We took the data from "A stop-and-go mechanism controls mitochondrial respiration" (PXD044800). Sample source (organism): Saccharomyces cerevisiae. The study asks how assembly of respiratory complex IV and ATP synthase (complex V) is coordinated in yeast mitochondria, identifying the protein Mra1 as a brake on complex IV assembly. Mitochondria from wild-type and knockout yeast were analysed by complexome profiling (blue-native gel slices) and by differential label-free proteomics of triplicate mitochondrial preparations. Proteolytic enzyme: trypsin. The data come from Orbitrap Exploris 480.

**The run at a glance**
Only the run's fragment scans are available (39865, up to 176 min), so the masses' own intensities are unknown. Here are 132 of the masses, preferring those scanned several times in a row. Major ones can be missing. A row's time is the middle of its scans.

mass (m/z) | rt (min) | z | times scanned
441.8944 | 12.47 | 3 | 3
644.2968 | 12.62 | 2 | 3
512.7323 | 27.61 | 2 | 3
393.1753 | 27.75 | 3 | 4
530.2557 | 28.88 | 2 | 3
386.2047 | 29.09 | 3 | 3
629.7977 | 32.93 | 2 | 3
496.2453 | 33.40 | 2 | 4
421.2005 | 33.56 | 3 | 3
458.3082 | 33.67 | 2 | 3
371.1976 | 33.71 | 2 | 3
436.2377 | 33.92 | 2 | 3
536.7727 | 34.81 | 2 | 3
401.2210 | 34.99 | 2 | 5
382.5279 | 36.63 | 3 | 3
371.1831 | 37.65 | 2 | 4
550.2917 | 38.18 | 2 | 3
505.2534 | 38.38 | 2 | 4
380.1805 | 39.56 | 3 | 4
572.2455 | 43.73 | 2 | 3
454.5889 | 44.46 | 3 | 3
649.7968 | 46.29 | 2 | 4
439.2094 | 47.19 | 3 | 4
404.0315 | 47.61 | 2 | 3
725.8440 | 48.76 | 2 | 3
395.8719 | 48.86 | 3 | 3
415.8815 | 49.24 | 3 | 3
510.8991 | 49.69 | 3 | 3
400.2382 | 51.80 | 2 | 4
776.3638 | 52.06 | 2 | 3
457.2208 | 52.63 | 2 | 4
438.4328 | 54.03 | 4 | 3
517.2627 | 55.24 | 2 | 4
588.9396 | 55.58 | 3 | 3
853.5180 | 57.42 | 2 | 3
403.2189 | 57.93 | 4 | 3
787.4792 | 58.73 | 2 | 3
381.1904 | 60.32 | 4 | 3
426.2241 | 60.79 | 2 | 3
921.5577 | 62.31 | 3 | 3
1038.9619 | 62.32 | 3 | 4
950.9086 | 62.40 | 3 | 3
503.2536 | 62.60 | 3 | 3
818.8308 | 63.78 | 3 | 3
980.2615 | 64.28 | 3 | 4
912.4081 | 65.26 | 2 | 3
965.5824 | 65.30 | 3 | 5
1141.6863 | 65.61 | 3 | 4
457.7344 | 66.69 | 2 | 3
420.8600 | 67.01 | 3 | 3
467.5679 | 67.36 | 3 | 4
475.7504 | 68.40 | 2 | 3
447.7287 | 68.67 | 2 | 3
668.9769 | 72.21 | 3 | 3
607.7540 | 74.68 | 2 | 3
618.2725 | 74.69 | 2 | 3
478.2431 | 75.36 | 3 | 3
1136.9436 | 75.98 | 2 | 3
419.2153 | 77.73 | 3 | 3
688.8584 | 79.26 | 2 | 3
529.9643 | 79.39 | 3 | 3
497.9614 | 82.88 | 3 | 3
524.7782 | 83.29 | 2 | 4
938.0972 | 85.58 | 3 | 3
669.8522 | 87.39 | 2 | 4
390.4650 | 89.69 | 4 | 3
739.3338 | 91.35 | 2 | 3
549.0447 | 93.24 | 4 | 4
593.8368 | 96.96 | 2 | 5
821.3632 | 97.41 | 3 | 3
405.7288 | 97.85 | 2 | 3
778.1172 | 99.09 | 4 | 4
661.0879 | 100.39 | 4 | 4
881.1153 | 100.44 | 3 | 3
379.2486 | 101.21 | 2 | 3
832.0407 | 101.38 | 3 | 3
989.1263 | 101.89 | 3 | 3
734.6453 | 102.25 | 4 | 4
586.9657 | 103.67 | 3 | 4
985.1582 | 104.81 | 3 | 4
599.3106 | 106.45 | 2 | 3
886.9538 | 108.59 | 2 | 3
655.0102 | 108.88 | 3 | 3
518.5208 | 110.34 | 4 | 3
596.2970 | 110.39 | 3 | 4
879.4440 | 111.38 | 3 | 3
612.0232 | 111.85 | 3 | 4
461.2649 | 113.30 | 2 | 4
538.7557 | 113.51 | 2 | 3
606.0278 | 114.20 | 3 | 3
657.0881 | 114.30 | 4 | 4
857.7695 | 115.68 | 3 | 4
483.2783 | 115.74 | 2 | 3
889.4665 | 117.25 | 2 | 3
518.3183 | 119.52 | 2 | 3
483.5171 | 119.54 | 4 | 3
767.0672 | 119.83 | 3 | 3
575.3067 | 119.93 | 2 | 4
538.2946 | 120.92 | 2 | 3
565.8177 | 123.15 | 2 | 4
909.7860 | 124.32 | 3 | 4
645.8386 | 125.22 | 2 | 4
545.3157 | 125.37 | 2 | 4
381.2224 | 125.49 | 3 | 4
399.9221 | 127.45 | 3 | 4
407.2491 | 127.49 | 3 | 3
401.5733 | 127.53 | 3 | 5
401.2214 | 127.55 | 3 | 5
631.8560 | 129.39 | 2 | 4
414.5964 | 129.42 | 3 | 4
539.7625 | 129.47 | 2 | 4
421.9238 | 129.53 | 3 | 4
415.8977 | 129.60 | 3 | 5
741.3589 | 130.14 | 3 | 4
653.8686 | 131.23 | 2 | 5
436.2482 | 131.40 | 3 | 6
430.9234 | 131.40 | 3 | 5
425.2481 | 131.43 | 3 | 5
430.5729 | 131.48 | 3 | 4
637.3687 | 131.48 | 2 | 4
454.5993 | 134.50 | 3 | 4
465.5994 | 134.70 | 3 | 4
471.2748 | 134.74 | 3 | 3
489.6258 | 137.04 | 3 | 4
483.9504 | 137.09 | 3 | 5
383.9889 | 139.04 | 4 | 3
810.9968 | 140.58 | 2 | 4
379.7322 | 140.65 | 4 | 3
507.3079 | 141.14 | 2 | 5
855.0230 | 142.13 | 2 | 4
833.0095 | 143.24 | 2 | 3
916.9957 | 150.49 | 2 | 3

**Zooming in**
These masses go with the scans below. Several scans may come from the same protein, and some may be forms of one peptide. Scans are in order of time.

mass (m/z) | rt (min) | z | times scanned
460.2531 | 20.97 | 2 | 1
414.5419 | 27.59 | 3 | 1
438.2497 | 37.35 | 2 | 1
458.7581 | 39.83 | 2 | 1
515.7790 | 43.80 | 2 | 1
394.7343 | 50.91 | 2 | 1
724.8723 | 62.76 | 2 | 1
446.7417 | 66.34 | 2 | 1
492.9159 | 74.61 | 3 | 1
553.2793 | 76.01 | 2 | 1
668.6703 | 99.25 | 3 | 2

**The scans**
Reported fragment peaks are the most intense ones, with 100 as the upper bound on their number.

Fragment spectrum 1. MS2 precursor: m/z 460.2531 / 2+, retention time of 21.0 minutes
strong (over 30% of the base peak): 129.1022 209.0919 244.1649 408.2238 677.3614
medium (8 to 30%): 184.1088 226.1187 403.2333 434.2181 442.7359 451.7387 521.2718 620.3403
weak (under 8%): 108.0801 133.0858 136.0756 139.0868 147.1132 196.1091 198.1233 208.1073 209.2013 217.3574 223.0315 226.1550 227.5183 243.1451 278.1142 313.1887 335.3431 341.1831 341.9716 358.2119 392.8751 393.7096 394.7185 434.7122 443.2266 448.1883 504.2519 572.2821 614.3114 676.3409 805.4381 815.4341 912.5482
Assigned peaks: {"147.1132": "y1", "244.1649": "y2", "358.2119": "y3", "521.2718": "y4", "620.3403": "y5", "677.3614": "y6", "403.2333": "y7²⁺", "243.1451": "b2", "676.3409": "b6", "129.1022": "y1-H2O", "226.1550": "y2-H2O", "341.1831": "y3-NH3", "394.7185": "y7-NH3²⁺", "226.1187": "b2-NH3", "451.7387": "parent-NH3²⁺", "278.1142": "int YN", "136.0756": "Y immonium"}
Top candidate: NKGVYNPK
Chance of being right: 99%

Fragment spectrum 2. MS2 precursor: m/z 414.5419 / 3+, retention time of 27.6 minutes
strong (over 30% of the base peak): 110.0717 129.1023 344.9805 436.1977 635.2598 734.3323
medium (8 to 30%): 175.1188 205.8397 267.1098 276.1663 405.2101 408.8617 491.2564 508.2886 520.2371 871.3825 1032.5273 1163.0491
Assigned peaks: {"175.1188": "y1", "276.1663": "y2", "405.2101": "y3", "520.2371": "y4", "635.2598": "y5", "734.3323": "y6", "871.3825": "y7", "436.1977": "y7²⁺", "508.2886": "b4", "491.2564": "b4-NH3", "408.8617": "parent-NH3³⁺", "267.1098": "int EH", "110.0717": "H immonium"}
Top candidate: KIEHVDDETR
Chance of being right: 99%

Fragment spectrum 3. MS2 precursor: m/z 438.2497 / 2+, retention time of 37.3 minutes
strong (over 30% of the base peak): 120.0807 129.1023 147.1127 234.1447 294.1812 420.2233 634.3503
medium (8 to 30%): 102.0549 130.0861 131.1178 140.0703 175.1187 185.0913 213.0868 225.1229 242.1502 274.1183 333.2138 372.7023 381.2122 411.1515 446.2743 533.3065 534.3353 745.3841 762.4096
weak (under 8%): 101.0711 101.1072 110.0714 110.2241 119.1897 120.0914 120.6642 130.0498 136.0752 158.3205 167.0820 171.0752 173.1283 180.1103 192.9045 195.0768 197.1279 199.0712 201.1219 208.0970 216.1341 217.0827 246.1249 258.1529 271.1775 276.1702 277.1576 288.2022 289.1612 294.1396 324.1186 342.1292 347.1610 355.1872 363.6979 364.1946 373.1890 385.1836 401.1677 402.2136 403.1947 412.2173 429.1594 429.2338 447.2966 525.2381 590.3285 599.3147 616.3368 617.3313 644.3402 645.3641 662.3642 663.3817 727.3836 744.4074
Assigned peaks: {"175.1187": "y1", "288.2022": "y2", "446.2743": "y4", "533.3065": "y5", "634.3503": "y6", "762.4096": "y7", "242.1502": "b2", "271.1775": "y2-NH3", "258.1529": "y5-H2O²⁺", "616.3368": "y6-H2O", "617.3313": "y6-NH3", "744.4074": "y7-H2O", "745.3841": "y7-NH3", "372.7023": "y7-H2O²⁺", "225.1229": "b2-NH3", "412.2173": "b4-H2O", "101.0711": "Q immonium"}
Top candidate: LQTSGTIR
Chance of being right: 99%

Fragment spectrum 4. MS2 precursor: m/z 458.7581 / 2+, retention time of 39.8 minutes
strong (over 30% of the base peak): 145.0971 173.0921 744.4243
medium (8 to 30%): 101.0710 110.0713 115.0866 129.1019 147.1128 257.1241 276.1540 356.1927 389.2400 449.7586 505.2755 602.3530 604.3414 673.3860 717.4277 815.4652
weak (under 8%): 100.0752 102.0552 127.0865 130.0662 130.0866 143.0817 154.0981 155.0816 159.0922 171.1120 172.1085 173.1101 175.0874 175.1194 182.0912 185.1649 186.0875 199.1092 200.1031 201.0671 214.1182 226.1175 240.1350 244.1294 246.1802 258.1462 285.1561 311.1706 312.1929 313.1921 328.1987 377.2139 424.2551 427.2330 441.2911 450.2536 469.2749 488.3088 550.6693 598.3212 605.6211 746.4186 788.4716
Assigned peaks: {"147.1128": "y1", "276.1540": "y2", "389.2400": "y3", "488.3088": "y4", "602.3530": "y5", "673.3860": "y6", "744.4243": "y7", "815.4652": "y8", "173.0921": "b2", "244.1294": "b3", "129.1019": "y1-H2O", "130.0866": "y1-NH3", "258.1462": "y2-H2O", "155.0816": "b2-H2O", "226.1175": "b3-H2O", "145.0971": "a2", "449.7586": "parent-H2O²⁺", "115.0866": "int AA-CO", "143.0817": "int AA", "186.0875": "int AN", "214.1182": "int NV", "257.1241": "int AAN", "285.1561": "int ANV", "356.1927": "int AANV", "102.0552": "E immonium"}
Top candidate: TAAANVIEK
Chance of being right: 99%

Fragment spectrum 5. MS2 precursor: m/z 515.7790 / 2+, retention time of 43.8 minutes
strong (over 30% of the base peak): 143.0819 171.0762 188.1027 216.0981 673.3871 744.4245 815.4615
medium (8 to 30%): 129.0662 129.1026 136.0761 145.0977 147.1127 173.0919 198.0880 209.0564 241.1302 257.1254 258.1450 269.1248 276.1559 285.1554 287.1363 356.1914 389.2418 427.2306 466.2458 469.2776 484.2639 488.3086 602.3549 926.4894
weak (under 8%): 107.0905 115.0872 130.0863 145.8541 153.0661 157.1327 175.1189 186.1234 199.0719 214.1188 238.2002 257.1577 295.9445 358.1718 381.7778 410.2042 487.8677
Compared with scan 4, the neutral mass is about 114.04 Da heavier. Recurring here: scan 4's y1, y2, y3, y4, y5, y6, y7 and y8. Shifted by that mass: scan 4's b2 to 287.1363 (b3 here), b3 to 358.1718 (b4 here).
Assigned peaks: {"147.1127": "y1", "276.1559": "y2", "389.2418": "y3", "488.3086": "y4", "602.3549": "y5", "673.3871": "y6", "744.4245": "y7", "815.4615": "y8", "216.0981": "b2", "287.1363": "b3", "358.1718": "b4", "129.1026": "y1-H2O", "130.0863": "y1-NH3", "258.1450": "y2-H2O", "198.0880": "b2-H2O", "199.0719": "b2-NH3", "269.1248": "b3-H2O", "188.1027": "a2", "115.0872": "int AA-CO", "143.0819": "int AA", "145.0977": "int TA-CO", "173.0919": "int TA", "186.1234": "int NV-CO", "214.1188": "int NV", "257.1254": "int AAN", "285.1554": "int ANV", "356.1914": "int AANV"}
Top candidate: NTAAANVIEK
Chance of being right: 99%

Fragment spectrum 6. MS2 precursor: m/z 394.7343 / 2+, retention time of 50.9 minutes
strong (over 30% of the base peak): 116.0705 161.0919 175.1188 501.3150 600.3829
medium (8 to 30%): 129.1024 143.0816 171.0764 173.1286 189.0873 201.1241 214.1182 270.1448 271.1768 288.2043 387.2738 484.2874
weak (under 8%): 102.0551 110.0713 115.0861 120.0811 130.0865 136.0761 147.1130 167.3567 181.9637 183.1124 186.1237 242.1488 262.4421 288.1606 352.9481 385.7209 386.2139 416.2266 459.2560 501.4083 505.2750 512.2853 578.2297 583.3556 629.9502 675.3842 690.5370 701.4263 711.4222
Assigned peaks: {"175.1188": "y1", "288.2043": "y2", "387.2738": "y3", "501.3150": "y4", "600.3829": "y5", "701.4263": "y6", "189.0873": "b2", "288.1606": "b3", "271.1768": "y2-NH3", "484.2874": "y4-NH3", "583.3556": "y5-NH3", "171.0764": "b2-H2O", "270.1448": "b3-H2O", "161.0919": "a2", "173.1286": "int TV-CO", "183.1124": "int TV-H2O", "186.1237": "int VN-CO", "201.1241": "int TV", "214.1182": "int VN"}
Top candidate: STVNVLR
Chance of being right: 99%

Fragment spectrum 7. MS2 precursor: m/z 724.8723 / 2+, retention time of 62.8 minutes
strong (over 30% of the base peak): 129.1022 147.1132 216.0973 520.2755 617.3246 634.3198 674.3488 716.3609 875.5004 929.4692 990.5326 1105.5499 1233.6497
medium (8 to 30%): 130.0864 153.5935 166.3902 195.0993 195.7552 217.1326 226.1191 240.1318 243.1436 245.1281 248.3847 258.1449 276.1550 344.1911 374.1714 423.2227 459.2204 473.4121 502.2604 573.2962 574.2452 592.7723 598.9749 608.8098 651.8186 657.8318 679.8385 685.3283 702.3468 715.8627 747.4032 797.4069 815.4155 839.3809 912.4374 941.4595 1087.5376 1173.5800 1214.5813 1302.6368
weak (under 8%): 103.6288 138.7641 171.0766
Assigned peaks: {"147.1132": "y1", "276.1550": "y2", "423.2227": "y3", "520.2755": "y4", "634.3198": "y5", "747.4032": "y6", "875.5004": "y7", "990.5326": "y8", "1105.5499": "y9", "1233.6497": "y10", "617.3246": "y10²⁺", "674.3488": "y11²⁺", "216.0973": "b2", "344.1911": "b3", "459.2204": "b4", "574.2452": "b5", "702.3468": "b6", "815.4155": "b7", "929.4692": "b8", "1173.5800": "b10", "1302.6368": "b11", "651.8186": "b11²⁺", "129.1022": "y1-H2O", "130.0864": "y1-NH3", "258.1449": "y2-H2O", "502.2604": "y4-H2O", "1087.5376": "y9-H2O", "608.8098": "y10-NH3²⁺", "797.4069": "b7-H2O", "912.4374": "b8-NH3", "715.8627": "parent-H2O²⁺", "716.3609": "parent-NH3²⁺", "217.1326": "int PF-CO", "243.1436": "int NK", "245.1281": "int PF", "374.1714": "int PFE"}
Top candidate: TNKDDKLNPFEK
Chance of being right: 99%

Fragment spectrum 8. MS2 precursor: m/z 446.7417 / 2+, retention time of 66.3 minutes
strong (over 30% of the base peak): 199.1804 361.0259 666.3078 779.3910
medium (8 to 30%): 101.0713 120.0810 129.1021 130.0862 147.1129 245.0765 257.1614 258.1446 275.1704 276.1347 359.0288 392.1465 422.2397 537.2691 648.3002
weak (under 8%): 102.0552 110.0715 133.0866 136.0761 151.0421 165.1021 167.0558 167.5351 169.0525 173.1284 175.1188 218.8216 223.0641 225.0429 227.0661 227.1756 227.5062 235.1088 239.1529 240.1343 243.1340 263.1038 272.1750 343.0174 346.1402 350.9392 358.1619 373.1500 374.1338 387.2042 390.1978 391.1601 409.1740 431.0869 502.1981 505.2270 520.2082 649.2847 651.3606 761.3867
Assigned peaks: {"147.1129": "y1", "275.1704": "y2", "422.2397": "y3", "537.2691": "y4", "666.3078": "y5", "779.3910": "y6", "390.1978": "y6²⁺", "227.1756": "b2", "129.1021": "y1-H2O", "130.0862": "y1-NH3", "257.1614": "y2-H2O", "258.1446": "y2-NH3", "648.3002": "y5-H2O", "649.2847": "y5-NH3", "761.3867": "y6-H2O", "199.1804": "a2", "227.0661": "int ED-H2O", "235.1088": "int DF-CO", "243.1340": "int IE", "245.0765": "int ED", "263.1038": "int DF", "276.1347": "int FQ", "358.1619": "int IED", "374.1338": "int EDF-H2O", "391.1601": "int DFQ", "392.1465": "int EDF", "505.2270": "int IEDF", "101.0713": "Q immonium", "102.0552": "E immonium", "120.0810": "F immonium"}
Top candidate: LIEDFQK
Chance of being right: 99%

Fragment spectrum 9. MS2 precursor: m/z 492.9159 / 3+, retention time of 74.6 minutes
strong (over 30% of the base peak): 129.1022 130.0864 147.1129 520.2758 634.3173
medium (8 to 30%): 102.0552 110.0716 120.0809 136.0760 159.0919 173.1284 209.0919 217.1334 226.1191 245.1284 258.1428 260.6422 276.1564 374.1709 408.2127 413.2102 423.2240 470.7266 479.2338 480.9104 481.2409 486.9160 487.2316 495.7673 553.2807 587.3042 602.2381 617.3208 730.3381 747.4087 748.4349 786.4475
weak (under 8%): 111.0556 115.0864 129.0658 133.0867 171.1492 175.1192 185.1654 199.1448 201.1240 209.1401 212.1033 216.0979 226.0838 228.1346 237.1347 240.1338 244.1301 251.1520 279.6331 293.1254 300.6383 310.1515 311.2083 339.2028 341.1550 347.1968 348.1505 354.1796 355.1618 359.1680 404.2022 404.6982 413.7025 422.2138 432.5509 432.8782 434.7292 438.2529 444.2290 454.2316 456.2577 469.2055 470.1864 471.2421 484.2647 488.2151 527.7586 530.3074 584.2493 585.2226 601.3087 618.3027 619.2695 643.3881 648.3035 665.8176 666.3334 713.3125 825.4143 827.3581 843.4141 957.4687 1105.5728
Against scan 7, the neutral mass is about 28.00 Da heavier. The peaks in common include scan 7's y1, y2, y3, y4, y5, y6 and y10²⁺. Moved by the same mass, divided by the ion's charge: that scan's b5 to 602.2381, b6 to 730.3381, b7 to 843.4141, b8 to 957.4687, b11²⁺ to 665.8176.
Assigned peaks: {"147.1129": "y1", "276.1564": "y2", "423.2240": "y3", "520.2758": "y4", "260.6422": "y4²⁺", "634.3173": "y5", "747.4087": "y6", "438.2529": "y7²⁺", "495.7673": "y8²⁺", "553.2807": "y9²⁺", "617.3208": "y10²⁺", "602.2381": "b5", "730.3381": "b6", "843.4141": "b7", "422.2138": "b7²⁺", "957.4687": "b8", "479.2338": "b8²⁺", "527.7586": "b9²⁺", "665.8176": "b11²⁺", "129.1022": "y1-H2O", "130.0864": "y1-NH3", "258.1428": "y2-H2O", "226.0838": "b2-H2O", "354.1796": "b3-H2O", "355.1618": "b3-NH3", "469.2055": "b4-H2O", "470.1864": "b4-NH3", "585.2226": "b5-NH3", "713.3125": "b6-NH3", "825.4143": "b7-H2O", "413.2102": "b7-H2O²⁺", "413.7025": "b7-NH3²⁺", "470.7266": "b8-NH3²⁺", "102.0552": "a1", "216.0979": "a2", "486.9160": "parent-H2O³⁺", "487.2316": "parent-NH3³⁺", "212.1033": "int NP", "217.1334": "int PF-CO", "228.1346": "int LN", "244.1301": "int KD", "245.1284": "int PF", "374.1709": "int PFE", "488.2151": "int NPFE", "120.0809": "F immonium"}
Top candidate: (fo)-TNKDDKLNPFEK
Chance of being right: 90%

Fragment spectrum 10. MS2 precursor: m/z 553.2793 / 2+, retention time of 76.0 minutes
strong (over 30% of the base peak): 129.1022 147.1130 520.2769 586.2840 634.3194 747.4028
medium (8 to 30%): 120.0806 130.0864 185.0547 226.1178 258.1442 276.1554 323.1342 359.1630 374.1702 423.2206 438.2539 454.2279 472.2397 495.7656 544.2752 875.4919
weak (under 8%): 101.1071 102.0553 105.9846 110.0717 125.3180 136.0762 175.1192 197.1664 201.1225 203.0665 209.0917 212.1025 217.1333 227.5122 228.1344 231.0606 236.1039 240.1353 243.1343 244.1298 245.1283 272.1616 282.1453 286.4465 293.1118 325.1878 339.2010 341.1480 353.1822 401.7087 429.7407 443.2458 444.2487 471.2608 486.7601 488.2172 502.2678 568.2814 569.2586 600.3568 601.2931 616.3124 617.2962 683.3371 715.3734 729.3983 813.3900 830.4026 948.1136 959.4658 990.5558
Against scan 7, the neutral mass is about 343.19 Da lighter. The peaks in common include scan 7's y1, y2, y3, y4, y5, y6 and y7. Shifted by that mass: scan 7's b5 to 231.0606 (b2 here), b7 to 472.2397 (b4 here), b8 to 586.2840 (b5 here), b10 to 830.4026 (b7 here).
Assigned peaks: {"147.1130": "y1", "276.1554": "y2", "423.2206": "y3", "520.2769": "y4", "634.3194": "y5", "747.4028": "y6", "875.4919": "y7", "438.2539": "y7²⁺", "495.7656": "y8²⁺", "231.0606": "b2", "472.2397": "b4", "586.2840": "b5", "683.3371": "b6", "830.4026": "b7", "129.1022": "y1-H2O", "130.0864": "y1-NH3", "258.1442": "y2-H2O", "502.2678": "y4-H2O", "616.3124": "y5-H2O", "617.2962": "y5-NH3", "729.3983": "y6-H2O", "429.7407": "y7-NH3²⁺", "486.7601": "y8-H2O²⁺", "341.1480": "b3-H2O", "454.2279": "b4-H2O", "569.2586": "b5-NH3", "203.0665": "a2", "444.2487": "a4", "544.2752": "parent-H2O²⁺", "212.1025": "int NP", "217.1333": "int PF-CO", "228.1344": "int LN", "244.1298": "int DK", "245.1283": "int PF", "325.1878": "int LNP", "374.1702": "int PFE", "488.2172": "int NPFE", "101.1071": "K immonium", "102.0553": "E immonium", "120.0806": "F immonium"}
Top candidate: DDKLNPFEK
Chance of being right: 99%

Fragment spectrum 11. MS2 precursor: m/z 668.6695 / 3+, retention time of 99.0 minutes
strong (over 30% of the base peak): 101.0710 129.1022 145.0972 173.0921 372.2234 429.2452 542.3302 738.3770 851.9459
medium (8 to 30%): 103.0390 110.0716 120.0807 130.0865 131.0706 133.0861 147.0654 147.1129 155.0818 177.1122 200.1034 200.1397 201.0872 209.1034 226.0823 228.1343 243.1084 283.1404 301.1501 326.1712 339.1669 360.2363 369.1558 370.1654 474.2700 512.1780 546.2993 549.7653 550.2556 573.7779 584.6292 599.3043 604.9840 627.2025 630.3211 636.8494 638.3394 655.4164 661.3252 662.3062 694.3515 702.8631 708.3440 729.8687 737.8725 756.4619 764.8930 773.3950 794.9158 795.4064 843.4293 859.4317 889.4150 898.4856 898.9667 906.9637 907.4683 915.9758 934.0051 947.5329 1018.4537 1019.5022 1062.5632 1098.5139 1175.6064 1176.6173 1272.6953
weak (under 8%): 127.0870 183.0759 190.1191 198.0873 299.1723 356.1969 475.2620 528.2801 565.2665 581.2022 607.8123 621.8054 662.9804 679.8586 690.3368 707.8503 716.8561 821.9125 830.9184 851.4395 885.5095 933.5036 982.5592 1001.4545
Assigned peaks: {"947.5329": "y8", "474.2700": "y8²⁺", "1062.5632": "y9", "1272.6953": "y11", "636.8494": "y11²⁺", "773.3950": "y14²⁺", "830.9184": "y15²⁺", "859.4317": "y16²⁺", "764.8930": "y14-NH3²⁺", "821.9125": "y15-H2O²⁺", "662.9804": "parent-NH3³⁺", "101.0710": "Q immonium", "120.0807": "F immonium"}
Top candidate: ASQGN(deam)GSEPIDPSKLEFAR
Chance of being right: 30%
Could also be: ASQGNGSEPIDPSKLEFAR picked at isotope +1 20%; anything else 50%
Either deamidation, or the instrument picked a heavier isotope.

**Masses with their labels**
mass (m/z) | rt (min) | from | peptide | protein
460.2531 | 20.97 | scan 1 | NKGVYNPK | MDH1
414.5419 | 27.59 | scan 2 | KIEHVDDETR | PEX13
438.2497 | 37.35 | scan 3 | LQTSGTIR | PEX13
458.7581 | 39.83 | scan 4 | TAAANVIEK | YHM2
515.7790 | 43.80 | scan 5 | NTAAANVIEK | YHM2
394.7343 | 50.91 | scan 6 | STVNVLR | TIM11
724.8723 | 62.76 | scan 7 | TNKDDKLNPFEK | YHM2
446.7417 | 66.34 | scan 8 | LIEDFQK | PEX13
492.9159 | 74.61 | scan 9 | (fo)-TNKDDKLNPFEK | YHM2
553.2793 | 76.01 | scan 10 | DDKLNPFEK | YHM2
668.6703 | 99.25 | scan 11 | ASQGN(deam)GSEPIDPSKLEFAR (only a guess) | PEX13, if the peptide is right

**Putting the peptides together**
- Scans 2, 3 and 8: 3 peptides of Peroxisomal membrane protein PEX13 (PEX13, P80667). These scans cover residues 236-242, 286-293 and 375-384 of its 386 residues. Scan 11 may belong here too.
- Scans 4, 5, 7, 9 and 10: 4 peptides of Citrate/oxoglutarate carrier protein (YHM2, Q04013). These scans cover residues 6-15 and 207-218 of its 314 residues.